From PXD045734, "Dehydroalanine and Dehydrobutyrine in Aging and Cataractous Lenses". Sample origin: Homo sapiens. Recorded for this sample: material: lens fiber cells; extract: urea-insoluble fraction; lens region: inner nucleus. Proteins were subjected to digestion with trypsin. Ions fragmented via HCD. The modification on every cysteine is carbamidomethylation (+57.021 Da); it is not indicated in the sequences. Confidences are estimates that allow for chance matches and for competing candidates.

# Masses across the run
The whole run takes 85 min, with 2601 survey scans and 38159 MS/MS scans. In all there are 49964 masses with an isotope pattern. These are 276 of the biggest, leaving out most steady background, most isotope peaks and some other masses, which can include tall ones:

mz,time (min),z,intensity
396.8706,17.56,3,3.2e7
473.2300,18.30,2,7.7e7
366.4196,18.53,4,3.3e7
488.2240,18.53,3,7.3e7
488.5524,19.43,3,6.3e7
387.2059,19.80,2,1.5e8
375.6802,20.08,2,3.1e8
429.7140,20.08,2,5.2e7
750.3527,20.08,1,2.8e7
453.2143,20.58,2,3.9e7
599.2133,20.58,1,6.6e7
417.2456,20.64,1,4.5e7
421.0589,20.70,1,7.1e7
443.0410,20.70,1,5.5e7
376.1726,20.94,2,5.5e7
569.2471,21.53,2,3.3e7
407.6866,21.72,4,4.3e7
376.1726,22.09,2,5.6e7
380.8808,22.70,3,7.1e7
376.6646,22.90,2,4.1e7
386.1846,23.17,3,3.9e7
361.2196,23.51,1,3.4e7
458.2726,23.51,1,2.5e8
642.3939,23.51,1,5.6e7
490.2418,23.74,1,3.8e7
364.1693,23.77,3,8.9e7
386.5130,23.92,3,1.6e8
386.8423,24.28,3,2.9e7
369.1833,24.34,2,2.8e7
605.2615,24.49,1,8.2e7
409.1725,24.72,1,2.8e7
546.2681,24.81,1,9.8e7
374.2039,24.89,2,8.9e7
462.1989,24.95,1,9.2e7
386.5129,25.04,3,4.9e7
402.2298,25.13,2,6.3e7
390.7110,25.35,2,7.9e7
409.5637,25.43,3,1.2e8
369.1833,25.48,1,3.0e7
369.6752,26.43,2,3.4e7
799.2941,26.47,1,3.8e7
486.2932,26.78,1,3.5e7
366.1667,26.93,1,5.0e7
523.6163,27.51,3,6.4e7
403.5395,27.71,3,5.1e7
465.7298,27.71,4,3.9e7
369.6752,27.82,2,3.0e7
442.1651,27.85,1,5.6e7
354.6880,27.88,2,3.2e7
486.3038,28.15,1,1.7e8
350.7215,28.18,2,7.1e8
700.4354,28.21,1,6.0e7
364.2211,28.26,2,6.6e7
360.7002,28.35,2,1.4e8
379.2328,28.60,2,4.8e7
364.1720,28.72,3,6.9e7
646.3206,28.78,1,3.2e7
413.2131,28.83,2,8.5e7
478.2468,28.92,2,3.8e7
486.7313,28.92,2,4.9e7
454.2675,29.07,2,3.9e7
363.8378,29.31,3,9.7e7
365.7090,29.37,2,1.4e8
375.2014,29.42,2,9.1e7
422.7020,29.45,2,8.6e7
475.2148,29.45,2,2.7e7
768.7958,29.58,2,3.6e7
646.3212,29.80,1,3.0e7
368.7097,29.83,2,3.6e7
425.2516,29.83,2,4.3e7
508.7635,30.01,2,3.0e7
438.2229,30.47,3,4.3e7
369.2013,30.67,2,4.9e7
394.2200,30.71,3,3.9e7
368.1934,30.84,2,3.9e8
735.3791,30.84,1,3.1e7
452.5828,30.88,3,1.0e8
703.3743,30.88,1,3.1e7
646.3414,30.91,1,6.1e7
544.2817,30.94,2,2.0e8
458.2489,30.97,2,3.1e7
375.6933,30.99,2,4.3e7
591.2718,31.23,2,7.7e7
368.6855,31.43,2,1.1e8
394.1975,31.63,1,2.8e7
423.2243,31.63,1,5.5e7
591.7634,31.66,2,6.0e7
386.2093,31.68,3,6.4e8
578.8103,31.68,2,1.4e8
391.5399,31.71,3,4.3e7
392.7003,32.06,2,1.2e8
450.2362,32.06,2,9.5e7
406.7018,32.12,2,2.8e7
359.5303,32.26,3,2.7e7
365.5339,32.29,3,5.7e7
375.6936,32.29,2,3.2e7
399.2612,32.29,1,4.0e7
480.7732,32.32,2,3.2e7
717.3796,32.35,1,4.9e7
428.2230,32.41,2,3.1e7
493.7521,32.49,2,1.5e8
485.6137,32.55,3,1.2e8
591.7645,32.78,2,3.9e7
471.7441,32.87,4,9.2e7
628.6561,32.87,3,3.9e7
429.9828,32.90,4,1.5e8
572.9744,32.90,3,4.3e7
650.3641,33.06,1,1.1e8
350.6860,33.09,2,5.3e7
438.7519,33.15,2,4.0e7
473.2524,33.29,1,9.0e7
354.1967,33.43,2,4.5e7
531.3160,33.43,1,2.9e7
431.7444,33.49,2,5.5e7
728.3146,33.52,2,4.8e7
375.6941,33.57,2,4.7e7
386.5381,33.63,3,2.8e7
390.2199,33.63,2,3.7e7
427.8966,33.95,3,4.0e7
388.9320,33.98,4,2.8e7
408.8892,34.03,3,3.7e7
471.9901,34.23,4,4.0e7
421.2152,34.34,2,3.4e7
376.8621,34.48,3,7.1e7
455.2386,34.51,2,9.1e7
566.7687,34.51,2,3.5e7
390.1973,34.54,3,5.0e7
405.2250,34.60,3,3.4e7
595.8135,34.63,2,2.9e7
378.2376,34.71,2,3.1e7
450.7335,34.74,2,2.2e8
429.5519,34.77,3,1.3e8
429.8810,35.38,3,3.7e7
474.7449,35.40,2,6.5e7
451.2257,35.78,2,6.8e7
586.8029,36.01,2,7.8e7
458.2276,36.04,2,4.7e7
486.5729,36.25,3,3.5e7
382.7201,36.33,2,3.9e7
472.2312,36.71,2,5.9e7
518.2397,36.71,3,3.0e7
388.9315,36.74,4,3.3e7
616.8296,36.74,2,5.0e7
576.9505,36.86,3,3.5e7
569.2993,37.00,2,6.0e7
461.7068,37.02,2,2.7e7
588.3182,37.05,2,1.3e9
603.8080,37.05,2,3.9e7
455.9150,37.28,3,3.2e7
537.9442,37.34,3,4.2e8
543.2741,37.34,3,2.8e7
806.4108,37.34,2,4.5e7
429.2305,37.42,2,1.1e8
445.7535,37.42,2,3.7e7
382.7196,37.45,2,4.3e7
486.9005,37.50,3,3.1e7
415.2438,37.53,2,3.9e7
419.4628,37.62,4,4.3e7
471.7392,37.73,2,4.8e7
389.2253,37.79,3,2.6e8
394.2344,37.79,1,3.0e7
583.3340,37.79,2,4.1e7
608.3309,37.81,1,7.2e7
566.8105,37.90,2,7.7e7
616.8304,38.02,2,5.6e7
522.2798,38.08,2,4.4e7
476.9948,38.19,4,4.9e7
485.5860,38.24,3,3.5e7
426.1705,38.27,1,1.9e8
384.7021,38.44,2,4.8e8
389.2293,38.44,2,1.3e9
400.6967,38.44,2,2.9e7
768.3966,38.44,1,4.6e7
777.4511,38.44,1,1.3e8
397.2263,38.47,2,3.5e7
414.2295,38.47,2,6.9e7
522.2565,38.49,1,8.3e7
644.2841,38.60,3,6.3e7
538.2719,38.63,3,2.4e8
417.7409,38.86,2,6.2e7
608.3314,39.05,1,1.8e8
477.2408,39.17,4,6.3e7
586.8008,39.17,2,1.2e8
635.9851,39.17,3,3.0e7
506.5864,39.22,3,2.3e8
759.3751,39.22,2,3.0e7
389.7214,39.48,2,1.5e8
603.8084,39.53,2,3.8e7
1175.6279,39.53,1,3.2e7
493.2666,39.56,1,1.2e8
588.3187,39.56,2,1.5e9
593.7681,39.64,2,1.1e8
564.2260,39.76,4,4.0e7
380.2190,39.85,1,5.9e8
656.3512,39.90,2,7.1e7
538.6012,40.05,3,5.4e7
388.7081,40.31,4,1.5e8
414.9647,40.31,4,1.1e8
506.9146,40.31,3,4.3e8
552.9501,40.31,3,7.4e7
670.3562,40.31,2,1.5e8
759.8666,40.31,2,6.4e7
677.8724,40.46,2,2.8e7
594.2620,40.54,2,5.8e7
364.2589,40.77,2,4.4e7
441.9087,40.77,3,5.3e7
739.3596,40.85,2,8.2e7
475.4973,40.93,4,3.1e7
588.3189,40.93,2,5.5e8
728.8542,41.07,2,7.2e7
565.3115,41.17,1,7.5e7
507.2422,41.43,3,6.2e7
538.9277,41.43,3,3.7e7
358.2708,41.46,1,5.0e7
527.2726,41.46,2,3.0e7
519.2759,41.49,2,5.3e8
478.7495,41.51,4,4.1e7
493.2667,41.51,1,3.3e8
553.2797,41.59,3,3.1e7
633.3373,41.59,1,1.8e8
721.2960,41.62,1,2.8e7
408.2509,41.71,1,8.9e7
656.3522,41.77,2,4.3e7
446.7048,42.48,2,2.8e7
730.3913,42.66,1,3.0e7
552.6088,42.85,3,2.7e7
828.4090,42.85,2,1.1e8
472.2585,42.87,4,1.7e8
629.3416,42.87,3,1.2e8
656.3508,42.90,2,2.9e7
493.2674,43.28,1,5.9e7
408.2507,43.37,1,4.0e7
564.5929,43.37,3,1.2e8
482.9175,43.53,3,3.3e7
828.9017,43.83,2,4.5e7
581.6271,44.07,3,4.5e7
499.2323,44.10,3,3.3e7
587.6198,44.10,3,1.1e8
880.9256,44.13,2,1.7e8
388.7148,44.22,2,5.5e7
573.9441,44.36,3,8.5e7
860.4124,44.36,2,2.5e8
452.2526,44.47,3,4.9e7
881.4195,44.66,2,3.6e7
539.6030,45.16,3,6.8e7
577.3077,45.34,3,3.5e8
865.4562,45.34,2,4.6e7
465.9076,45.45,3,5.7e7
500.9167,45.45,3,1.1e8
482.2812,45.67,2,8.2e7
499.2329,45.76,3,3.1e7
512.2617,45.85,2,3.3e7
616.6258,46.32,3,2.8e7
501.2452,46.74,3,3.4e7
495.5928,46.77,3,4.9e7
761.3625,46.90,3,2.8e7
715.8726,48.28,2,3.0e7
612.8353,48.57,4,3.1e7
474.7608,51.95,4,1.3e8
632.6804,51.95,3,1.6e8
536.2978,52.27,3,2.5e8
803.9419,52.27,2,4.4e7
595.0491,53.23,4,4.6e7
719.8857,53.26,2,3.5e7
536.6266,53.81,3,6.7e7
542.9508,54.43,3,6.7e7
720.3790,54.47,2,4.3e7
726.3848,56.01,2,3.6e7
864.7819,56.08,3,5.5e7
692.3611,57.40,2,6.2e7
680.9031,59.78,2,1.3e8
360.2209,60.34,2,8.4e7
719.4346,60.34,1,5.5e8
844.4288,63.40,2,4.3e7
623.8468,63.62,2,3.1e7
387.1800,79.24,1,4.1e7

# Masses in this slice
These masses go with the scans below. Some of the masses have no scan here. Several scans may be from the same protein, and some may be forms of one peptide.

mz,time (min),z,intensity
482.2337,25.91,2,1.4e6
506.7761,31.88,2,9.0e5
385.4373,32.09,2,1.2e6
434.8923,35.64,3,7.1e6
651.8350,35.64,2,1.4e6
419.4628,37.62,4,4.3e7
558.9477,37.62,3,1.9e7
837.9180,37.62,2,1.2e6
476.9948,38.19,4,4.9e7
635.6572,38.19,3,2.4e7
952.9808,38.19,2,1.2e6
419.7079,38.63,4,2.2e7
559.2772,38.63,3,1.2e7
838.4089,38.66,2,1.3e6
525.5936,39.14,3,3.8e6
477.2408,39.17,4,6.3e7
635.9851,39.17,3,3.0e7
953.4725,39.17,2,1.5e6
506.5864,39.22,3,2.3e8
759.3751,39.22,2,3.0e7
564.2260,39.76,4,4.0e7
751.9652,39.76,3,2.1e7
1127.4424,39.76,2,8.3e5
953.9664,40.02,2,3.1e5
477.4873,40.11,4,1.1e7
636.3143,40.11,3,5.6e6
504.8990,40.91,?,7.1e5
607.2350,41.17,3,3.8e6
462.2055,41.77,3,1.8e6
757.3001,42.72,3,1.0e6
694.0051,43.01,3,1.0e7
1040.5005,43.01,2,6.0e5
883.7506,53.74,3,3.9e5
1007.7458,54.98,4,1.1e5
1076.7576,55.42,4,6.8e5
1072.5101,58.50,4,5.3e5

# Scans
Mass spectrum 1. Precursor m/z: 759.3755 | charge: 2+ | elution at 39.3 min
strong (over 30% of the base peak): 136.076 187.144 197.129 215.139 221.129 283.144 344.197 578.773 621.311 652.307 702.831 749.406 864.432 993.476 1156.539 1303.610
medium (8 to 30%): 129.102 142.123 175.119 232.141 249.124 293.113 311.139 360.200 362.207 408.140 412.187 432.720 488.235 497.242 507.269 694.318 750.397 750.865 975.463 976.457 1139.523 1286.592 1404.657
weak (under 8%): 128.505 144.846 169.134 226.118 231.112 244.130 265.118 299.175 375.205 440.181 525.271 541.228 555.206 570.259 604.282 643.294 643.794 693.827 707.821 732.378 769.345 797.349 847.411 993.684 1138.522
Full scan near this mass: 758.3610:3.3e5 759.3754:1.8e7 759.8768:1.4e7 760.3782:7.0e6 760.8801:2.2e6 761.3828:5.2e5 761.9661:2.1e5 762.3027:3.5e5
Best match: ITFYEDKNFQGR, 0.99
Source protein: Gamma-crystallin S (CRYGS, P22914)
Fragment matches: 175.119: y1; 232.141: y2; 360.200: y3; 507.269: y4; 621.311: y5; 749.406: y6; 375.205: y6++; 864.432: y7; 432.720: y7++; 993.476: y8; 497.242: y8++; 1156.539: y9; 578.773: y9++; 1303.610: y10; 652.307: y10++; 1404.657: y11; 702.831: y11++; 215.139: b2; 362.207: b3; 525.271: b4; 769.345: b6; 604.282: y5-NH3; 732.378: y6-NH3; 847.411: y7-NH3; 975.463: y8-H2O; 976.457: y8-NH3; 488.235: y8-H2O++; 1138.522: y9-H2O; 570.259: y9-NH3++; 693.827: y11-H2O++; 694.318: y11-NH3++; 197.129: b2-H2O; 344.197: b3-H2O; 187.144: a2; 750.865: p-NH3++; 221.129: TF-CO internal; 231.112: TF-H2O internal; 244.130: DK internal; 249.124: TF internal; 265.118: YE-CO internal; 283.144: FY-CO internal; 293.113: YE internal; 311.139: FY internal; 408.140: YED internal; 412.187: TFY internal; 440.181: FYE internal; 541.228: TFYE internal; 555.206: FYED internal; 136.076: imm(Y)

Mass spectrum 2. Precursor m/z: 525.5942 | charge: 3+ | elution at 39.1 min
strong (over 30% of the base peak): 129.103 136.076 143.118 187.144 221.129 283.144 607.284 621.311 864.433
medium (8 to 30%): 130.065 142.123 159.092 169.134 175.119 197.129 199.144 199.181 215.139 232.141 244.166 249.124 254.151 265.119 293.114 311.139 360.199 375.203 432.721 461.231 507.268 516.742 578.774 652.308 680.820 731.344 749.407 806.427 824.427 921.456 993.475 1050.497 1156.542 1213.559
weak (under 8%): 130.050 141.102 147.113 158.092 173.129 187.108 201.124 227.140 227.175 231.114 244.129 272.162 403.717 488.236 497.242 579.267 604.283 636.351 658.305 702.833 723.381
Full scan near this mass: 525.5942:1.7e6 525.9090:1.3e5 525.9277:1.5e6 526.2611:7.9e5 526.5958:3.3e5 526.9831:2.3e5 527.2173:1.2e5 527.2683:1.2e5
Best match: no confident match

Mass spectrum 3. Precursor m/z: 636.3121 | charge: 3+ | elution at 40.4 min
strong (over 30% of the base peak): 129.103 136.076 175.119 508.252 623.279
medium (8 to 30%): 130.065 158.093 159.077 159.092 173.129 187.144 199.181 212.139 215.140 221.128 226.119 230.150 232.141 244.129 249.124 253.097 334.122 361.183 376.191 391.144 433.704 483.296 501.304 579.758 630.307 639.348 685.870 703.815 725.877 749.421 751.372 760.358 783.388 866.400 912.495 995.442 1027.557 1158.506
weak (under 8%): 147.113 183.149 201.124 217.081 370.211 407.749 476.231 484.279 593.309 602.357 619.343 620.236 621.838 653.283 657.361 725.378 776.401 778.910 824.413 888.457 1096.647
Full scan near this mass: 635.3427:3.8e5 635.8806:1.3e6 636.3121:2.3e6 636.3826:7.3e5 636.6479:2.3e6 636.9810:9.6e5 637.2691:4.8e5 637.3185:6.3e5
Best match: TGTKITFYEDKN[+0.9840]FQ[+0.9840]GR, 0.99
Source protein: Gamma-crystallin S (CRYGS, P22914)
Fragment matches: 175.119: y1; 232.141: y2; 361.183: y3; 508.252: y4; 623.279: y5; 751.372: y6; 376.191: y6++; 866.400: y7; 433.704: y7++; 995.442: y8; 1158.506: y9; 579.758: y9++; 703.815: y11++; 760.358: y12++; 824.413: y13++; 159.077: b2; 501.304: b5; 602.357: b6; 749.421: b7; 158.093: y1-NH3; 370.211: b4-H2O; 483.296: b5-H2O; 484.279: b5-NH3; 630.307: p-H2O+++; 187.144: IT-CO internal; 212.139: TK-H2O internal; 215.140: IT internal; 221.128: TF-CO internal; 230.150: TK internal; 244.129: DK internal; 249.124: TF internal; 136.076: imm(Y)

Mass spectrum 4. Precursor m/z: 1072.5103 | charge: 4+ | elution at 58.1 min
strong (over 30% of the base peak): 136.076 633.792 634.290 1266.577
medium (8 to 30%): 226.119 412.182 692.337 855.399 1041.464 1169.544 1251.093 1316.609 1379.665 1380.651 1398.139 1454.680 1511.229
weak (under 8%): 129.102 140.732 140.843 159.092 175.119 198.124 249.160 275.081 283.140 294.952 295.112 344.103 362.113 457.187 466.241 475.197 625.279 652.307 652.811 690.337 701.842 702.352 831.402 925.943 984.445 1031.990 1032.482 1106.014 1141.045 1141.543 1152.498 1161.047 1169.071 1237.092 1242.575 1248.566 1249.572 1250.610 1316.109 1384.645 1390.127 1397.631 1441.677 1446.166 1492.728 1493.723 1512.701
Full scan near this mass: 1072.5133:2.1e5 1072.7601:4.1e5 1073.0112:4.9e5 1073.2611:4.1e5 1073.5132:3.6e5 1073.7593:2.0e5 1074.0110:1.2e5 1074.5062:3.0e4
Best match: CNSIKVEGGTWAVYERPN[+0.9840]FAGYMYILPQGEYPEYQR, 0.95
Source protein: Gamma-crystallin S (CRYGS, P22914)
Fragment matches: 175.119: y1; 466.241: y3; 692.337: y5; 855.399: y6; 984.445: y7; 1041.464: y8; 1266.577: y10; 633.792: y10++; 1379.665: y11; 690.337: y11++; 1492.728: y12; 275.081: b2; 362.113: b3; 475.197: b4; 702.352: b6; 831.402: b7; 652.307: b12++; 701.842: b13++; 925.943: b16++; 1031.990: b18++; 1141.045: b20++; 1251.093: b22++; 1316.609: b23++; 1398.139: b24++; 1454.680: b25++; 1511.229: b26++; 1152.498: y9-NH3; 1248.566: y10-H2O; 625.279: y10-NH3++; 344.103: b3-H2O; 457.187: b4-H2O; 1161.047: b21-NH3++; 1242.575: b22-NH3++; 1446.166: b25-NH3++; 198.124: PQ-CO internal; 226.119: PQ internal; 283.140: PQG internal; 295.112: YM internal; 412.182: PQGE internal; 136.076: imm(Y); 159.092: imm(W); 634.290: y10++ 13C; 652.811: b12++ 13C; 1141.543: b20++ 13C; 1493.723: y12 13C

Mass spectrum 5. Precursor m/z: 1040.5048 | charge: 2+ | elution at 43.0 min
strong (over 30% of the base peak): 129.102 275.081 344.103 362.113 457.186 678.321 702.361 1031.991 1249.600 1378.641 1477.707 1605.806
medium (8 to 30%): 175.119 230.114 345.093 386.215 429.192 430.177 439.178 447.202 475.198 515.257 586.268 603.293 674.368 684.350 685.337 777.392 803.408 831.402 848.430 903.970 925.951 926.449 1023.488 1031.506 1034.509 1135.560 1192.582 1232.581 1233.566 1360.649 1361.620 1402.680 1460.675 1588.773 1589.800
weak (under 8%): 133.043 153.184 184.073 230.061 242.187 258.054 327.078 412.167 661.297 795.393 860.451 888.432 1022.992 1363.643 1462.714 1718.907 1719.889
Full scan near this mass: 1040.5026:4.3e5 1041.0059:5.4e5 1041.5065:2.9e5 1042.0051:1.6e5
Relative to scan 4, the neutral mass is about 2207.02 Da lighter. Recurring here: that scan's b2, b3, b4, b6, b7 and b16++.
Best match: CNSIKVEGGTWAVYERPN, 0.99
Source protein: Gamma-crystallin S (CRYGS, P22914)
Fragment matches: 230.114: y2; 386.215: y3; 515.257: y4; 678.321: y5; 777.392: y6; 848.430: y7; 1034.509: y8; 1135.560: y9; 1192.582: y10; 1249.600: y11; 1378.641: y12; 1477.707: y13; 1605.806: y14; 803.408: y14++; 1718.907: y15; 275.081: b2; 362.113: b3; 475.198: b4; 603.293: b5; 702.361: b6; 831.402: b7; 888.432: b8; 1232.581: b11; 1402.680: b13; 925.951: b16++; 661.297: y5-NH3; 1360.649: y12-H2O; 1361.620: y12-NH3; 1460.675: y13-NH3; 1588.773: y14-NH3; 258.054: b2-NH3; 344.103: b3-H2O; 457.186: b4-H2O; 586.268: b5-NH3; 684.350: b6-H2O; 685.337: b6-NH3; 133.043: a1; 447.202: a4; 674.368: a6; 1031.506: p-H2O++; 1031.991: p-NH3++; 242.187: IK internal; 926.449: b16++ 13C

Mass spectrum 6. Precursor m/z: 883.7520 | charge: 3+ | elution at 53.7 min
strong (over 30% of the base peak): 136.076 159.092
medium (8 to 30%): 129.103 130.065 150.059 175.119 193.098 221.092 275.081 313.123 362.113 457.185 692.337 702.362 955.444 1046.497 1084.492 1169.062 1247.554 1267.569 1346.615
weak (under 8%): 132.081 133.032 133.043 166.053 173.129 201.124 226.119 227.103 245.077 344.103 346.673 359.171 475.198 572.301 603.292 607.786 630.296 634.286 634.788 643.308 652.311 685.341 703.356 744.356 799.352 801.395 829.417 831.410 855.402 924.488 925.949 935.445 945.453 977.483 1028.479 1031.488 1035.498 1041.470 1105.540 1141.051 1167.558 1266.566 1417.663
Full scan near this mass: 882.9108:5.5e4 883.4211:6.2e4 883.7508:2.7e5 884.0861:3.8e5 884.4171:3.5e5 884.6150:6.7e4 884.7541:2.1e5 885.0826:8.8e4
Against scan 5, the neutral mass is about 569.24 Da heavier. Recurring here: scan 5's b2, b3, b4, b5, b6, b7 and b16++. Moved by the same mass: scan 5's y2 to 799.352 (y7 here), y3 to 955.444 (y8 here), y4 to 1084.492 (y9 here), y5 to 1247.554 (y10 here), y6 to 1346.615 (y11 here).
Best match: CNSIKVEGGTWAVYERPNFAGYM, 0.99
Source protein: Gamma-crystallin S (CRYGS, P22914)
Fragment matches: 150.059: y1; 313.123: y2; 799.352: y7; 955.444: y8; 1084.492: y9; 1247.554: y10; 1346.615: y11; 1417.663: y12; 275.081: b2; 362.113: b3; 475.198: b4; 603.292: b5; 702.362: b6; 831.410: b7; 945.453: b9; 1046.497: b10; 652.311: b12++; 925.949: b16++; 1031.488: b18++; 1169.062: b21++; 344.103: b3-H2O; 457.185: b4-H2O; 685.341: b6-NH3; 1028.479: b10-H2O; 607.786: b11-H2O++; 643.308: b12-H2O++; 133.043: a1; 173.129: SI-CO internal; 193.098: GY-CO internal; 201.124: SI internal; 221.092: GY internal; 359.171: TWA internal; 136.076: imm(Y); 159.092: imm(W)

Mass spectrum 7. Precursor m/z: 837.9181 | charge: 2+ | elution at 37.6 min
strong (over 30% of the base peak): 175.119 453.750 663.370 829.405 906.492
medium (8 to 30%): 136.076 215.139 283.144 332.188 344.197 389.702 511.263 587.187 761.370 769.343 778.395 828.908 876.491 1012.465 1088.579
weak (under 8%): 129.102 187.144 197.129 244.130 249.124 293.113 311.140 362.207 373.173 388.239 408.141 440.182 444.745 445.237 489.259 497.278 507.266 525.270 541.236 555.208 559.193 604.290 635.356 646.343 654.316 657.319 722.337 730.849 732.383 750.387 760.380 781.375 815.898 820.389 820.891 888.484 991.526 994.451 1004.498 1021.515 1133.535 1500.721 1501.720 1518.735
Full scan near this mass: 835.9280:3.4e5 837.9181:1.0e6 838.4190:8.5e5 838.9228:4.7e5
Against scan 1, this peptide measures about 157.09 Da heavier. Shared peaks include scan 1's b2, b3, b4, b6 and y1. Shifted by that mass, divided by the ion's charge: that scan's y5 to 778.395 (y6 here), y6 to 906.492 (y7 here), y6++ to 453.750 (y7++ here), y7 to 1021.515 (y8 here), y7++ to 511.263 (y8++ here).
Best match: ITFYEDKN[+0.9840]FQGRR, 0.99
Source protein: Gamma-crystallin S (CRYGS, P22914)
Fragment matches: 175.119: y1; 388.239: y3; 663.370: y5; 778.395: y6; 389.702: y6++; 906.492: y7; 453.750: y7++; 1021.515: y8; 511.263: y8++; 657.319: y10++; 730.849: y11++; 781.375: y12++; 215.139: b2; 362.207: b3; 525.270: b4; 654.316: b5; 769.343: b6; 1012.465: b8; 1500.721: b12; 646.343: y5-NH3; 761.370: y6-NH3; 445.237: y7-NH3++; 1004.498: y8-NH3; 1133.535: y9-NH3; 722.337: y11-NH3++; 197.129: b2-H2O; 344.197: b3-H2O; 507.266: b4-H2O; 994.451: b8-H2O; 187.144: a2; 497.278: a4; 828.908: p-H2O++; 829.405: p-NH3++; 244.130: DK internal; 249.124: TF internal; 283.144: FY-CO internal; 293.113: YE internal; 311.140: FY internal; 373.173: EDK internal; 408.141: YED internal; 440.182: FYE internal; 489.259: FQGR internal; 555.208: FYED internal; 136.076: imm(Y); 1501.720: b12 13C

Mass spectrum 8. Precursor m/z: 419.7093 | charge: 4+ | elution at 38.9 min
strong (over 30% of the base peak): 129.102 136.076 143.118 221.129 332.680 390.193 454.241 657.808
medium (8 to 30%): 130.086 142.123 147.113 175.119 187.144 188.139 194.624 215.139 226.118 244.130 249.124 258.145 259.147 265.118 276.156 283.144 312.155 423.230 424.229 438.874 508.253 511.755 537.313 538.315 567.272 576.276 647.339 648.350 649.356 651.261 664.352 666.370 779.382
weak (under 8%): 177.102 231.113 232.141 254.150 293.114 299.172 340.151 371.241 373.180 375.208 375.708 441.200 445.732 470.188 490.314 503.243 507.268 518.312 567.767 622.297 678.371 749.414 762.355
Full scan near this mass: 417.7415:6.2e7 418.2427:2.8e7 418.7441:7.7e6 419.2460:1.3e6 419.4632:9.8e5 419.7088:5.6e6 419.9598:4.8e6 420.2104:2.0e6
Compared with scan 7, this peptide measures about 0.99 Da heavier. Recurring here: that scan's b2 and y1. Moved by the same mass, divided by the ion's charge: that scan's y5 to 664.352, y6 to 779.382, y6++ to 390.193, y7++ to 454.241, y8++ to 511.755.
Best match: ITFYEDKN[+0.9840]FQ[+0.9840]GRR, 0.99
Source protein: Gamma-crystallin S (CRYGS, P22914)
Fragment matches: 175.119: y1; 194.624: y3++; 130.086: y3+++; 259.147: y4++; 664.352: y5; 332.680: y5++; 779.382: y6; 390.193: y6++; 454.241: y7++; 511.755: y8++; 576.276: y9++; 657.808: y10++; 438.874: y10+++; 215.139: b2; 762.355: y6-NH3; 445.732: y7-NH3++; 503.243: y8-NH3++; 567.272: y9-H2O++; 567.767: y9-NH3++; 187.144: a2; 221.129: TF-CO internal; 231.113: TF-H2O internal; 244.130: DK internal; 249.124: TF internal; 265.118: YE-CO internal; 293.114: YE internal; 136.076: imm(Y)

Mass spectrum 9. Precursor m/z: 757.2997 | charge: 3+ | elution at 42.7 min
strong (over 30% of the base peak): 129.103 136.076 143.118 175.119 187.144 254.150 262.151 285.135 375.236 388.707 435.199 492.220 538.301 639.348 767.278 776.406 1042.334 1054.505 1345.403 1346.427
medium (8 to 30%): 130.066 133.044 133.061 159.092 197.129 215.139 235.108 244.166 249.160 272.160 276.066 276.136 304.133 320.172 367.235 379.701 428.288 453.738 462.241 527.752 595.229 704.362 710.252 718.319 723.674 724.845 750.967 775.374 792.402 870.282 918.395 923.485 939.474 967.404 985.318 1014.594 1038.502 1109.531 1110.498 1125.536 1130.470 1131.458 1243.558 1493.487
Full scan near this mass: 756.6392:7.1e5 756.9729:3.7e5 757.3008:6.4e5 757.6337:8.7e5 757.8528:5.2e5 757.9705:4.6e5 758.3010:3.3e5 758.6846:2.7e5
Best match: no peptide assigned

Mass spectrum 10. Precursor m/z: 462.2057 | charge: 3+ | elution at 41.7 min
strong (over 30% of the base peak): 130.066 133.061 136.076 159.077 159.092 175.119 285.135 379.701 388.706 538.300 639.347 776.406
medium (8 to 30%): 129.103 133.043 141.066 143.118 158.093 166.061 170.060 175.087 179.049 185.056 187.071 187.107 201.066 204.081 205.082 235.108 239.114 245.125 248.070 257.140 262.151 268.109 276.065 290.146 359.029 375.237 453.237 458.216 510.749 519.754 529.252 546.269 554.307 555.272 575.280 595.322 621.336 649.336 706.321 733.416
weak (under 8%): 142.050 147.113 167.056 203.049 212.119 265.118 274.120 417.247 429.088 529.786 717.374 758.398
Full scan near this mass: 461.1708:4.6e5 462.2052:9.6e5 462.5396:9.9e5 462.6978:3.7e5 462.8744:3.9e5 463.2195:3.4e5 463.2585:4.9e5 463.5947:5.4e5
Best match: DCADFHTYLSR, 0.99
Source protein: Gamma-crystallin S (CRYGS, P22914)
Fragment matches: 175.119: y1; 262.151: y2; 375.237: y3; 538.300: y4; 639.347: y5; 776.406: y6; 388.706: y6++; 519.754: y8++; 555.272: y9++; 276.065: b2; 158.093: y1-NH3; 245.125: y2-NH3; 621.336: y5-H2O; 758.398: y6-H2O; 379.701: y6-H2O++; 453.237: y7-H2O++; 510.749: y8-H2O++; 546.269: y9-H2O++; 248.070: a2; 159.077: AD-CO internal; 187.071: AD internal; 239.114: HT internal; 257.140: FH-CO internal; 265.118: TY internal; 285.135: FH internal; 133.043: imm(C(cam)); 136.076: imm(Y)

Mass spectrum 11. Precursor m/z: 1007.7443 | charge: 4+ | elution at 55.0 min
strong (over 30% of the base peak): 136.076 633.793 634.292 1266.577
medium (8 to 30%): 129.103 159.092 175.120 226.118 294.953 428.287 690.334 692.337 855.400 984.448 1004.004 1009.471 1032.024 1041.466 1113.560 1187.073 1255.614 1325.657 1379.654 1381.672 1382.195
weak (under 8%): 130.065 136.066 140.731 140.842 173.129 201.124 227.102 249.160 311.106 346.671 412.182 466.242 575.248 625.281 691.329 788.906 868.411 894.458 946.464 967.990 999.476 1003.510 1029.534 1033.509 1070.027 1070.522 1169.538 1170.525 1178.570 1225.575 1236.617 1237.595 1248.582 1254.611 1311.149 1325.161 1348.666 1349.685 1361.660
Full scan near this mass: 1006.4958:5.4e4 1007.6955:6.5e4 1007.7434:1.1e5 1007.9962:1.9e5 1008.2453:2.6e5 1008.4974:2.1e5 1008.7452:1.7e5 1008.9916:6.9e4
Relative to scan 4, this peptide measures about 259.06 Da lighter. Shared peaks include scan 4's y5, y6, y7, y8, y10, y10++, y11 and y11++. Shifted by that mass, divided by the ion's charge: scan 4's b23++ to 1187.073 (b21++ here).
Best match: SIKVEGGTWAVYERPNFAGYM[+15.9949]YILPQGEYPEYQR, 0.99
Source protein: Gamma-crystallin S (CRYGS, P22914)
Fragment matches: 175.120: y1; 466.242: y3; 692.337: y5; 346.671: y5++; 855.400: y6; 984.448: y7; 1041.466: y8; 1266.577: y10; 633.793: y10++; 1379.654: y11; 690.334: y11++; 201.124: b2; 428.287: b4; 1029.534: b10; 788.906: b14++; 894.458: b16++; 967.990: b17++; 1003.510: b18++; 1032.024: b19++; 1113.560: b20++; 1187.073: b21++; 625.281: y10-NH3++; 1361.660: y11-H2O; 1178.570: b21-NH3++; 173.129: a2; 226.118: PQ internal; 227.102: PE internal; 311.106: YM[+15.9949] internal; 412.182: PQGE internal; 575.248: PQGEY internal; 136.076: imm(Y); 159.092: imm(W); 634.292: y10++ 13C; 1004.004: b18++ 13C

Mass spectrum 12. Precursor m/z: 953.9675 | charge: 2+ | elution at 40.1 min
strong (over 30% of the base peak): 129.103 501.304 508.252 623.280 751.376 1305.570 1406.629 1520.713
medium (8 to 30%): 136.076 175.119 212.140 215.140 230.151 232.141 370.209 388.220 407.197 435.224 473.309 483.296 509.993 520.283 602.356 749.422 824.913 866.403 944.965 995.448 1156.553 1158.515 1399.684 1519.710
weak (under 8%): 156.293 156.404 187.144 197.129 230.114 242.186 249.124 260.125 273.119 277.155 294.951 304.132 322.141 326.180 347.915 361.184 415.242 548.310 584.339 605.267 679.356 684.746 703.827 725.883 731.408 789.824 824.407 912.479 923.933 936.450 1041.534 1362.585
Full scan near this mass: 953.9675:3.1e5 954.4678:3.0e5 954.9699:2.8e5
Same neutral mass as scan 3, at another charge and at about the same time. Recurring here: scan 3's y3, y4, y5, y6, y7, y8, y9 and y13++.
Best match: TGTKITFYEDKN[+0.9840]FQ[+0.9840]GR, 0.98
Source protein: Gamma-crystallin S (CRYGS, P22914)
Fragment matches: 175.119: y1; 232.141: y2; 361.184: y3; 508.252: y4; 623.280: y5; 751.376: y6; 866.403: y7; 995.448: y8; 1158.515: y9; 1305.570: y10; 1406.629: y11; 1519.710: y12; 824.407: y13++; 260.125: b3; 388.220: b4; 501.304: b5; 602.356: b6; 749.422: b7; 912.479: b8; 1041.534: b9; 1156.553: b10; 1399.684: b12; 370.209: b4-H2O; 483.296: b5-H2O; 584.339: b6-H2O; 731.408: b7-H2O; 473.309: a5; 944.965: p-H2O++; 187.144: IT-CO internal; 197.129: IT-H2O internal; 212.140: TK-H2O internal; 215.140: IT internal; 230.151: TK internal; 242.186: KI internal; 249.124: TF internal; 136.076: imm(Y); 1520.713: y12 13C

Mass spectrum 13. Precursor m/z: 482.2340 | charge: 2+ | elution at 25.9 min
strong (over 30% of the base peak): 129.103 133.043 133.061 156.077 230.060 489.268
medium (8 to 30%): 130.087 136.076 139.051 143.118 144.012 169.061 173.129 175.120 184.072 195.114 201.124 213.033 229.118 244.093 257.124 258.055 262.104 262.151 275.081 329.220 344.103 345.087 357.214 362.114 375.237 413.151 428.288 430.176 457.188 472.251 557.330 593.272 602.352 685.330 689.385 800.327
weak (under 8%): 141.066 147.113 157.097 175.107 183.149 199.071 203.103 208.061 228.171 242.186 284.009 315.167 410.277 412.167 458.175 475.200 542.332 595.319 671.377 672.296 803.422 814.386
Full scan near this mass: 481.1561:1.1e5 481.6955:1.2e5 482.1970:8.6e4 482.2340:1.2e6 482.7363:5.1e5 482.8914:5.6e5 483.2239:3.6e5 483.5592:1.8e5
Against scan 5, the neutral mass is about 1116.54 Da lighter. Recurring here: scan 5's b2, b3 and b4. Shifted by that mass: that scan's y11 to 133.061 (y2 here), y12 to 262.104 (y3 here), y14 to 489.268 (y5 here), y15 to 602.352 (y6 here).
Best match: CNSIKVEGG, 0.99
Source protein: Gamma-crystallin S (CRYGS, P22914)
Fragment matches: 133.061: y2; 262.104: y3; 489.268: y5; 602.352: y6; 689.385: y7; 803.422: y8; 275.081: b2; 362.114: b3; 475.200: b4; 244.093: y3-H2O; 671.377: y7-H2O; 258.055: b2-NH3; 344.103: b3-H2O; 345.087: b3-NH3; 457.188: b4-H2O; 458.175: b4-NH3; 685.330: b6-NH3; 814.386: b7-NH3; 133.043: a1; 315.167: NSI internal; 329.220: SIK internal; 357.214: KVE internal; 428.288: SIKV internal

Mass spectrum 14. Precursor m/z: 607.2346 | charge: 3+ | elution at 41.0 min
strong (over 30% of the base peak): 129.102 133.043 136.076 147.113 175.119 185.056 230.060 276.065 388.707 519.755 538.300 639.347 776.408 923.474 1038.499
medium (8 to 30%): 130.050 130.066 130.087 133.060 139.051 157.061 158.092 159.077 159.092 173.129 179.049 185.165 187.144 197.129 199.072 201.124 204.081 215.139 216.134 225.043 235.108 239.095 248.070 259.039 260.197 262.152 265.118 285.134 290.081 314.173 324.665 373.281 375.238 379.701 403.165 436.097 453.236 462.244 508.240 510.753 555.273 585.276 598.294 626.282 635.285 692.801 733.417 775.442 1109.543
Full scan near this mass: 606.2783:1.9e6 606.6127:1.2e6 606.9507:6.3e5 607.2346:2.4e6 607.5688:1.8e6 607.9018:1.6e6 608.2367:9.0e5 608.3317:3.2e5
Relative to scan 10, this peptide measures about 435.09 Da heavier. The peaks in common include scan 10's y2, y3, y4, y5, y6, y6++, y8++ and y9++.
Best match: CDCDCADFHTYLSR, 0.99
Source protein: Gamma-crystallin S (CRYGS, P22914)
Fragment matches: 175.119: y1; 262.152: y2; 375.238: y3; 538.300: y4; 639.347: y5; 776.408: y6; 388.707: y6++; 923.474: y7; 462.244: y7++; 1038.499: y8; 519.755: y8++; 1109.543: y9; 555.273: y9++; 635.285: y10++; 692.801: y11++; 276.065: b2; 436.097: b3; 158.092: y1-NH3; 379.701: y6-H2O++; 453.236: y7-H2O++; 510.753: y8-H2O++; 626.282: y10-H2O++; 133.043: a1; 248.070: a2; 173.129: LS-CO internal; 201.124: LS internal; 265.118: TY internal; 285.134: FH internal; 136.076: imm(Y)

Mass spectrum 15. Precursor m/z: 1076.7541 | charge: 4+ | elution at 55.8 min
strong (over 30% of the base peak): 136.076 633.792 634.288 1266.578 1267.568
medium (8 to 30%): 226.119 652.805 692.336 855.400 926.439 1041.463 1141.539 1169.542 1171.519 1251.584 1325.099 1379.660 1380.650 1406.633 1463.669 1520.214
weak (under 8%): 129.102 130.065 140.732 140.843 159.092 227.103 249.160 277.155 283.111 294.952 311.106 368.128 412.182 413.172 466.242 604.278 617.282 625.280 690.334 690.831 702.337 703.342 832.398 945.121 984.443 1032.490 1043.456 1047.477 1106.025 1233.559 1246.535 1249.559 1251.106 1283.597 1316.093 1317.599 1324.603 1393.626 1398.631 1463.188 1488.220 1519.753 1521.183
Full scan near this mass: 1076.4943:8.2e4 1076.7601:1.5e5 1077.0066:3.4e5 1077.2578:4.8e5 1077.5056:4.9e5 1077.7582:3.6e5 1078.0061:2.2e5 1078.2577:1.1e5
Against scan 4, the neutral mass is about 16.98 Da heavier. Recurring here: that scan's y5, y6, y7, y8, y10, y10++, y11 and y11++. Moved by the same mass, divided by the ion's charge: that scan's b23++ to 1325.099, b24++ to 1406.633, b25++ to 1463.188.
Best match: CN[+0.9840]SIKVEGGTWAVYERPN[+0.9840]FAGYM[+15.9949]YILPQGEYPEYQR, 0.95
Source protein: Gamma-crystallin S (CRYGS, P22914)
Fragment matches: 466.242: y3; 692.336: y5; 855.400: y6; 984.443: y7; 1041.463: y8; 1169.542: y9; 1266.578: y10; 633.792: y10++; 1379.660: y11; 690.334: y11++; 604.278: b5; 703.342: b6; 832.398: b7; 1047.477: b10; 1233.559: b11; 617.282: b11++; 652.805: b12++; 702.337: b13++; 926.439: b16++; 1032.490: b18++; 1106.025: b19++; 1141.539: b20++; 1251.584: b22++; 1325.099: b23++; 1406.633: b24++; 1463.188: b25++; 1249.559: y10-NH3; 625.280: y10-NH3++; 1316.093: b23-H2O++; 226.119: PQ internal; 227.103: PE internal; 249.160: YI-CO internal; 277.155: YI internal; 283.111: YM[+15.9949]-CO internal; 311.106: YM[+15.9949] internal; 368.128: GYM[+15.9949] internal; 412.182: PQGE internal; 136.076: imm(Y); 159.092: imm(W); 634.288: y10++ 13C; 690.831: y11++ 13C

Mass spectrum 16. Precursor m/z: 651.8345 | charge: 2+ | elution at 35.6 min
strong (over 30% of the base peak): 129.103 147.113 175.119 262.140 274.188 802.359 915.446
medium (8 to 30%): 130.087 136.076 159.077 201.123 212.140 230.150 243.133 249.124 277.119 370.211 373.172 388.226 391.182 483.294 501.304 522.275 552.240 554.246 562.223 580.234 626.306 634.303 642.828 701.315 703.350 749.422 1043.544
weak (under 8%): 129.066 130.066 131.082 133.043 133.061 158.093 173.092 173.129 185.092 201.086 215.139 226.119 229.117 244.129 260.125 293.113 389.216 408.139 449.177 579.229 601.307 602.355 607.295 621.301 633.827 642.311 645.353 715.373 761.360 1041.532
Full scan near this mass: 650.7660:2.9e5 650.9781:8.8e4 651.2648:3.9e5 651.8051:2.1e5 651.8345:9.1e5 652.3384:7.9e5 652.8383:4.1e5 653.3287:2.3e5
Compared with scan 3, this peptide measures about 604.26 Da lighter. The peaks in common include scan 3's b2, b5, b6 and b7. Moved by the same mass, divided by the ion's charge: that scan's y6 to 147.113 (y1 here), y7 to 262.140 (y2 here), y8 to 391.182 (y3 here), y9 to 554.246 (y4 here), y13++ to 522.275 (y8++ here).
Best match: TGTKITFYEDK, 0.99
Source protein: Gamma-crystallin S (CRYGS, P22914)
Fragment matches: 147.113: y1; 262.140: y2; 391.182: y3; 554.246: y4; 701.315: y5; 802.359: y6; 915.446: y7; 1043.544: y8; 522.275: y8++; 601.307: y10++; 159.077: b2; 260.125: b3; 501.304: b5; 602.355: b6; 749.422: b7; 1041.532: b9; 129.103: y1-H2O; 130.087: y1-NH3; 244.129: y2-H2O; 373.172: y3-H2O; 370.211: b4-H2O; 483.294: b5-H2O; 131.082: a2; 642.828: p-H2O++; 212.140: TK-H2O internal; 215.139: IT internal; 230.150: TK internal; 249.124: TF internal; 293.113: YE internal; 408.139: YED internal; 136.076: imm(Y)

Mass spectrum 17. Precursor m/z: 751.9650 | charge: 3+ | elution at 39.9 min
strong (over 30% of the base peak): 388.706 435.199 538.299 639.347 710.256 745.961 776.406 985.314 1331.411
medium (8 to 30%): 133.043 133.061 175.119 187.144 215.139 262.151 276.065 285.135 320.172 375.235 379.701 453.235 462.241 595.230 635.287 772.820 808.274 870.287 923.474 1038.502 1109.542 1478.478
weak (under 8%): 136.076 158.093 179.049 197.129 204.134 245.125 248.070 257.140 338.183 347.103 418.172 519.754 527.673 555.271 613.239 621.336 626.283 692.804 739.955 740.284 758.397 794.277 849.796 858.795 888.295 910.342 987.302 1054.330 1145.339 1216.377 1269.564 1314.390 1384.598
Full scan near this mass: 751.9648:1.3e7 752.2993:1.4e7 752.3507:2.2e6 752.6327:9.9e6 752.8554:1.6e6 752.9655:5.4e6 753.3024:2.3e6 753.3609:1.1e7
Compared with scan 14, the neutral mass is about 434.19 Da heavier. The peaks in common include scan 14's y7, y7++, y8, y8++, y9, y9++, y10++ and y11++. Shifted by that mass: scan 14's b2 to 710.256 (b5 here), b3 to 870.287 (b6 here).
Best match: RYDCDCDCADFHTYLSR, 0.99
Source protein: Gamma-crystallin S (CRYGS, P22914)
Fragment matches: 175.119: y1; 262.151: y2; 375.235: y3; 538.299: y4; 639.347: y5; 776.406: y6; 388.706: y6++; 923.474: y7; 462.241: y7++; 1038.502: y8; 519.754: y8++; 1109.542: y9; 555.271: y9++; 1269.564: y10; 635.287: y10++; 1384.598: y11; 692.804: y11++; 772.820: y12++; 910.342: y14++; 320.172: b2; 435.199: b3; 595.230: b4; 710.256: b5; 870.287: b6; 985.314: b7; 1145.339: b8; 1216.377: b9; 1331.411: b10; 1478.478: b11; 808.274: b12++; 858.795: b13++; 158.093: y1-NH3; 245.125: y2-NH3; 621.336: y5-H2O; 758.397: y6-H2O; 379.701: y6-H2O++; 453.235: y7-H2O++; 626.283: y10-H2O++; 418.172: b3-NH3; 1314.390: b10-NH3; 849.796: b13-H2O++; 745.961: p-H2O+++; 248.070: DC-CO internal; 257.140: FH-CO internal; 276.065: DC internal; 285.135: FH internal; 347.103: DCA internal; 133.043: imm(C(cam)); 136.076: imm(Y)

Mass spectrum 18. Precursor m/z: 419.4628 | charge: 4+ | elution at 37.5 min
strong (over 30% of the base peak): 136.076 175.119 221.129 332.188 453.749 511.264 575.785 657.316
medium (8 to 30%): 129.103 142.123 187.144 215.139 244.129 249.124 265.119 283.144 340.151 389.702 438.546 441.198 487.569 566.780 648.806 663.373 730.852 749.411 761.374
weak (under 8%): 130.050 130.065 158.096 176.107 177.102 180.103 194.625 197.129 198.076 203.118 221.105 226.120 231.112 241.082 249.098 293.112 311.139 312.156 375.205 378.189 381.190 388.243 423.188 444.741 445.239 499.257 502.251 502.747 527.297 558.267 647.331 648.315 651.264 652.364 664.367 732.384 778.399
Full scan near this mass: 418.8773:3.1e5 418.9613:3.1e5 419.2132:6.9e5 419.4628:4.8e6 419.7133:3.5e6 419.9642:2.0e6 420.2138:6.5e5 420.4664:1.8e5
The same neutral mass as scan 7, in a different charge state and at about the same time. Recurring here: that scan's y3, y5, y6, y6++, y7++, y8++, y10++ and y11++.
Best match: ITFYEDKN[+0.9840]FQGRR, 0.95
Source protein: Gamma-crystallin S (CRYGS, P22914)
Fragment matches: 175.119: y1; 388.243: y3; 194.625: y3++; 663.373: y5; 332.188: y5++; 778.399: y6; 389.702: y6++; 453.749: y7++; 511.264: y8++; 575.785: y9++; 657.316: y10++; 438.546: y10+++; 730.852: y11++; 487.569: y11+++; 215.139: b2; 761.374: y6-NH3; 381.190: y6-NH3++; 445.239: y7-NH3++; 502.747: y8-NH3++; 566.780: y9-H2O++; 648.315: y10-H2O++; 648.806: y10-NH3++; 197.129: b2-H2O; 187.144: a2; 221.129: TF-CO internal; 231.112: TF-H2O internal; 244.129: DK internal; 249.124: TF internal; 265.119: YE-CO internal; 283.144: FY-CO internal; 293.112: YE internal; 311.139: FY internal; 136.076: imm(Y)

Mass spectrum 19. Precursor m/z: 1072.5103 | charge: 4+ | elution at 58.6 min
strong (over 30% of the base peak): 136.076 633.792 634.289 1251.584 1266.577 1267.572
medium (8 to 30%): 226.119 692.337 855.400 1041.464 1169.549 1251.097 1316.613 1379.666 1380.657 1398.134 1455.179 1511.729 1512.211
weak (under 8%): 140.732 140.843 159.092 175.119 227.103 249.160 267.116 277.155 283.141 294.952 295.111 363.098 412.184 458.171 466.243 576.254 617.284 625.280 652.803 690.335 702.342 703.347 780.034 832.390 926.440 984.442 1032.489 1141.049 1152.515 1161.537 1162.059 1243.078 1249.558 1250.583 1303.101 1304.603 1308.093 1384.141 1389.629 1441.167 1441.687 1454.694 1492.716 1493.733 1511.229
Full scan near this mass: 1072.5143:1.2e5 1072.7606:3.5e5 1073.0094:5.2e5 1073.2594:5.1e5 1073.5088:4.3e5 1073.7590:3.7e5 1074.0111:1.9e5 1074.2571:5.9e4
The same precursor as scan 4. A modification may sit on another residue here, which would move the fragments between the two sites. The peaks in common include scan 4's y5, y6, y7, y8, y10, y10++, y11 and y11++.
Best match: CN[+0.9840]SIKVEGGTWAVYERPNFAGYMYILPQGEYPEYQR, 0.98
Source protein: Gamma-crystallin S (CRYGS, P22914)
Fragment matches: 175.119: y1; 466.243: y3; 692.337: y5; 855.400: y6; 984.442: y7; 1041.464: y8; 1266.577: y10; 633.792: y10++; 1379.666: y11; 690.335: y11++; 363.098: b3; 703.347: b6; 832.390: b7; 617.284: b11++; 1304.603: b12; 652.803: b12++; 702.342: b13++; 926.440: b16++; 1141.049: b20++; 1169.549: b21++; 780.034: b21+++; 1251.097: b22++; 1316.613: b23++; 1398.134: b24++; 1454.694: b25++; 1511.229: b26++; 1152.515: y9-NH3; 576.254: y9-H2O++; 1249.558: y10-NH3; 625.280: y10-NH3++; 1161.537: y19-NH3++; 458.171: b4-H2O; 1308.093: b23-NH3++; 1389.629: b24-NH3++; 226.119: PQ internal; 227.103: PE internal; 249.160: YI-CO internal; 267.116: YM-CO internal; 277.155: YI internal; 283.141: PQG internal; 295.111: YM internal; 412.184: PQGE internal; 136.076: imm(Y); 159.092: imm(W); 634.289: y10++ 13C; 1267.572: y10 13C; 1511.729: b26++ 13C

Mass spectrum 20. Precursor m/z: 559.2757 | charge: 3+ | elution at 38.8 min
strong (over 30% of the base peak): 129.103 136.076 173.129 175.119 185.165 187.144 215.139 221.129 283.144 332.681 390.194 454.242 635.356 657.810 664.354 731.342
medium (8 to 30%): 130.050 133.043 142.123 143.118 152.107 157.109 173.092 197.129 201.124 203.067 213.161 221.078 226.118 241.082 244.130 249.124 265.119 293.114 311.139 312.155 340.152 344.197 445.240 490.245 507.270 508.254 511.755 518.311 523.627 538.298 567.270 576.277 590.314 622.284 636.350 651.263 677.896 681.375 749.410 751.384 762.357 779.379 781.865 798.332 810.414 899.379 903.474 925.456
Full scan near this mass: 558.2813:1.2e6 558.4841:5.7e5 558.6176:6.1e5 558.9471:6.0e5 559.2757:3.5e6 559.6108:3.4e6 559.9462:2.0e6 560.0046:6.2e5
The same neutral mass as scan 8, at another charge and at about the same time. The peaks in common include that scan's y5, y5++, y6, y6++, y7++, y8++, y9++ and y10++.
Best match: ITFYEDKN[+0.9840]FQ[+0.9840]GRR, 0.99
Source protein: Gamma-crystallin S (CRYGS, P22914)
Fragment matches: 175.119: y1; 664.354: y5; 332.681: y5++; 779.379: y6; 390.194: y6++; 454.242: y7++; 511.755: y8++; 576.277: y9++; 657.810: y10++; 731.342: y11++; 781.865: y12++; 215.139: b2; 157.109: y1-H2O; 762.357: y6-NH3; 567.270: y9-H2O++; 197.129: b2-H2O; 344.197: b3-H2O; 187.144: a2; 221.129: TF-CO internal; 244.130: DK internal; 249.124: TF internal; 265.119: YE-CO internal; 283.144: FY-CO internal; 293.114: YE internal; 311.139: FY internal; 490.245: FQ[+0.9840]GR internal; 136.076: imm(Y)

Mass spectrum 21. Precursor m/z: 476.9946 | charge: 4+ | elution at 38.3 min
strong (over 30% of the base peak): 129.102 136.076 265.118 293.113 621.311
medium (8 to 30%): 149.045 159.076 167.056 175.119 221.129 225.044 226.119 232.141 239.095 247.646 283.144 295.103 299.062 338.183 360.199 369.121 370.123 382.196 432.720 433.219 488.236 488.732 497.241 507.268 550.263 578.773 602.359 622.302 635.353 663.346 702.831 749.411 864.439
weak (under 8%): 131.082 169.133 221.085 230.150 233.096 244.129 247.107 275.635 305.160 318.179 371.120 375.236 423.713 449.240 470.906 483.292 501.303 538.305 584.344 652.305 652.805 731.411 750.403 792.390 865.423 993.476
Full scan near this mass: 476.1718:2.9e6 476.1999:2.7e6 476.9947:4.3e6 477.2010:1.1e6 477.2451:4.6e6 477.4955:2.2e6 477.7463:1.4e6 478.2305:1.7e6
Compared with scan 3, this peptide measures about 1.97 Da lighter. Recurring here: scan 3's b2, b5, y1 and y2. Moved by the same mass, divided by the ion's charge: that scan's y5 to 621.311, y7 to 864.439, y7++ to 432.720, y8 to 993.476, y11++ to 702.831.
Best match: TGTKITFYEDKNFQGR, 0.99
Source protein: Gamma-crystallin S (CRYGS, P22914)
Fragment matches: 175.119: y1; 232.141: y2; 360.199: y3; 507.268: y4; 621.311: y5; 864.439: y7; 432.720: y7++; 993.476: y8; 497.241: y8++; 652.305: y10++; 702.831: y11++; 159.076: b2; 501.303: b5; 423.713: y7-H2O++; 488.236: y8-H2O++; 488.732: y8-NH3++; 483.292: b5-H2O; 584.344: b6-H2O; 731.411: b7-H2O; 131.082: a2; 230.150: TK internal; 244.129: DK internal; 265.118: YE-CO internal; 293.113: YE internal; 136.076: imm(Y); 652.805: y10++ 13C

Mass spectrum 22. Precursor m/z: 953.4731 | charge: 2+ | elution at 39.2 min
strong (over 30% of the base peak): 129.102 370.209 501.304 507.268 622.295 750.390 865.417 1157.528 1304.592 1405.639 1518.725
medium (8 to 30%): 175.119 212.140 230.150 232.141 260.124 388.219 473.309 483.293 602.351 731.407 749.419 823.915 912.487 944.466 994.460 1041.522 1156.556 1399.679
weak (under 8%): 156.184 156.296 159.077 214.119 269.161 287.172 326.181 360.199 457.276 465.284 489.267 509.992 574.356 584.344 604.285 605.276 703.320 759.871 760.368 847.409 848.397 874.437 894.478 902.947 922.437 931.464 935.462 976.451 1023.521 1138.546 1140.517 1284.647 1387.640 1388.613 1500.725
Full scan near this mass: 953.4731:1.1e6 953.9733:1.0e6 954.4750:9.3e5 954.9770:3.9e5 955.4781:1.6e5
Compared with scan 3, this peptide measures about 0.98 Da lighter. Recurring here: scan 3's b2, b5, b6, b7, y1 and y2. Shifted by that mass: scan 3's y3 to 360.199, y4 to 507.268, y5 to 622.295, y6 to 750.390, y7 to 865.417.
Best match: TGTKITFYEDKN[+0.9840]FQGR, 0.99
Source protein: Gamma-crystallin S (CRYGS, P22914)
Fragment matches: 175.119: y1; 232.141: y2; 360.199: y3; 507.268: y4; 622.295: y5; 750.390: y6; 865.417: y7; 994.460: y8; 1157.528: y9; 1304.592: y10; 1405.639: y11; 703.320: y11++; 1518.725: y12; 759.871: y12++; 823.915: y13++; 874.437: y14++; 902.947: y15++; 159.077: b2; 260.124: b3; 388.219: b4; 501.304: b5; 602.351: b6; 749.419: b7; 912.487: b8; 1041.522: b9; 1156.556: b10; 1284.647: b11; 1399.679: b12; 847.409: y7-H2O; 848.397: y7-NH3; 976.451: y8-H2O; 1387.640: y11-H2O; 1388.613: y11-NH3; 1500.725: y12-H2O; 370.209: b4-H2O; 483.293: b5-H2O; 584.344: b6-H2O; 731.407: b7-H2O; 894.478: b8-H2O; 1023.521: b9-H2O; 1138.546: b10-H2O; 473.309: a5; 574.356: a6; 944.466: p-H2O++; 212.140: TK-H2O internal; 230.150: TK internal; 269.161: GTK-H2O internal; 287.172: GTK internal; 760.368: y12++ 13C

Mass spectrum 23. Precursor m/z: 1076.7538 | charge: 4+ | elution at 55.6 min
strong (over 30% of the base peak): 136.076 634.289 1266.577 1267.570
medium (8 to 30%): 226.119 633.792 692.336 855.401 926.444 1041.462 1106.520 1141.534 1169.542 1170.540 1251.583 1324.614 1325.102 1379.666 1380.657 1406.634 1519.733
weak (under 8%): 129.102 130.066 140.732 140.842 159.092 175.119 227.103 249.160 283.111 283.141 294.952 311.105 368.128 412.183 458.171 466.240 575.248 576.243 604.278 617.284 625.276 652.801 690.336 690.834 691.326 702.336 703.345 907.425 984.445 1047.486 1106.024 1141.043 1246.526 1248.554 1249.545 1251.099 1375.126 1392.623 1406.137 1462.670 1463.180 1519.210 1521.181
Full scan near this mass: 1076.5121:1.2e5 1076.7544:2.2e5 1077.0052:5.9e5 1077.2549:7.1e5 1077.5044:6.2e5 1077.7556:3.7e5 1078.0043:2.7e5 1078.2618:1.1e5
The same precursor as scan 15 and at about the same time. The peaks in common include scan 15's y6, y7, y8, y9, y10, y10++, y11 and y11++.
Best match: CN[+0.9840]SIKVEGGTWAVYERPN[+0.9840]FAGYM[+15.9949]YILPQGEYPEYQR, 0.90; alternatively CN[+0.9840]SIKVEGGTWAVYERPNFAGYM[+15.9949]YILPQGEYPEYQR via the M+1 peak, 0.05
The 1 Da shift has two readings: isotope or deamidation.
Source protein: Gamma-crystallin S (CRYGS, P22914)
Fragment matches, taking the likeliest candidate: 175.119: y1; 466.240: y3; 692.336: y5; 855.401: y6; 984.445: y7; 1041.462: y8; 1169.542: y9; 1266.577: y10; 633.792: y10++; 1379.666: y11; 690.336: y11++; 604.278: b5; 703.345: b6; 1047.486: b10; 617.284: b11++; 652.801: b12++; 702.336: b13++; 926.444: b16++; 1106.024: b19++; 1141.534: b20++; 1251.583: b22++; 1325.102: b23++; 1406.634: b24++; 1463.180: b25++; 1519.733: b26++; 1248.554: y10-H2O; 1249.545: y10-NH3; 625.276: y10-NH3++; 458.171: b4-H2O; 226.119: PQ internal; 227.103: PE internal; 283.111: YM[+15.9949]-CO internal; 283.141: PQG internal; 311.105: YM[+15.9949] internal; 368.128: GYM[+15.9949] internal; 412.183: PQGE internal; 575.248: PQGEY internal; 136.076: imm(Y); 159.092: imm(W); 634.289: y10++ 13C; 690.834: y11++ 13C; 1106.520: b19++ 13C; 1267.570: y10 13C

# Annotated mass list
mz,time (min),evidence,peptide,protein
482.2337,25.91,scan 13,CNSIKVEGG,CRYGS
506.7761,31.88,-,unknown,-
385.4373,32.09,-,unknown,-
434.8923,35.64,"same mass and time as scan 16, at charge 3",TGTKITFYEDK,CRYGS
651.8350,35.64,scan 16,TGTKITFYEDK,CRYGS
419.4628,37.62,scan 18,ITFYEDKN[+0.9840]FQGRR,CRYGS
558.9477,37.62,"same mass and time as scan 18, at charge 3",ITFYEDKN[+0.9840]FQGRR,CRYGS
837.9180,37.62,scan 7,ITFYEDKN[+0.9840]FQGRR,CRYGS
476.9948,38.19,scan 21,TGTKITFYEDKNFQGR,CRYGS
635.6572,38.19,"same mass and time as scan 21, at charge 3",TGTKITFYEDKNFQGR,CRYGS
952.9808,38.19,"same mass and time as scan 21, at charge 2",TGTKITFYEDKNFQGR,CRYGS
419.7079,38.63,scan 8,ITFYEDKN[+0.9840]FQ[+0.9840]GRR,CRYGS
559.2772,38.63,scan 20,ITFYEDKN[+0.9840]FQ[+0.9840]GRR,CRYGS
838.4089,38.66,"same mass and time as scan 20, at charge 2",ITFYEDKN[+0.9840]FQ[+0.9840]GRR,CRYGS
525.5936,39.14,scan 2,unknown,-
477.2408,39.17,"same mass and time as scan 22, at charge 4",TGTKITFYEDKN[+0.9840]FQGR,CRYGS
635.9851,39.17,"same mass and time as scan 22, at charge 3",TGTKITFYEDKN[+0.9840]FQGR,CRYGS
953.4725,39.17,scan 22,TGTKITFYEDKN[+0.9840]FQGR,CRYGS
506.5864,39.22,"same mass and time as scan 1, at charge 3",ITFYEDKNFQGR,CRYGS
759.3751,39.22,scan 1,ITFYEDKNFQGR,CRYGS
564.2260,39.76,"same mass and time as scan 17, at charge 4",RYDCDCDCADFHTYLSR,CRYGS
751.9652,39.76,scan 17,RYDCDCDCADFHTYLSR,CRYGS
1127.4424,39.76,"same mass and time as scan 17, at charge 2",RYDCDCDCADFHTYLSR,CRYGS
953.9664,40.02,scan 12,TGTKITFYEDKN[+0.9840]FQ[+0.9840]GR,CRYGS
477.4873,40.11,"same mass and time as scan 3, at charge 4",TGTKITFYEDKN[+0.9840]FQ[+0.9840]GR,CRYGS
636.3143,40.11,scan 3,TGTKITFYEDKN[+0.9840]FQ[+0.9840]GR,CRYGS
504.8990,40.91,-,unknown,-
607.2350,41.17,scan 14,CDCDCADFHTYLSR,CRYGS
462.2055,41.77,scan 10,DCADFHTYLSR,CRYGS
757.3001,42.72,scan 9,unknown,-
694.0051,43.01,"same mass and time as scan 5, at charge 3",CNSIKVEGGTWAVYERPN,CRYGS
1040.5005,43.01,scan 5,CNSIKVEGGTWAVYERPN,CRYGS
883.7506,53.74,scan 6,CNSIKVEGGTWAVYERPNFAGYM,CRYGS
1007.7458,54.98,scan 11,SIKVEGGTWAVYERPNFAGYM[+15.9949]YILPQGEYPEYQR,CRYGS
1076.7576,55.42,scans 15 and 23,CN[+0.9840]SIKVEGGTWAVYERPN[+0.9840]FAGYM[+15.9949]YILPQGEYPEYQR,CRYGS
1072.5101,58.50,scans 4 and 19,CN[+0.9840]SIKVEGGTWAVYERPNFAGYMYILPQGEYPEYQR,CRYGS

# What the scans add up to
- Scans 1, 3, 4, 5, 6, 7, 8, 10, 11, 12, 13, 14, 15, 16, 17, 18, 19, 20, 21, 22 and 23: 12 peptides of Gamma-crystallin S (CRYGS, P22914). These scans cover residues 4-72 of its 178 residues.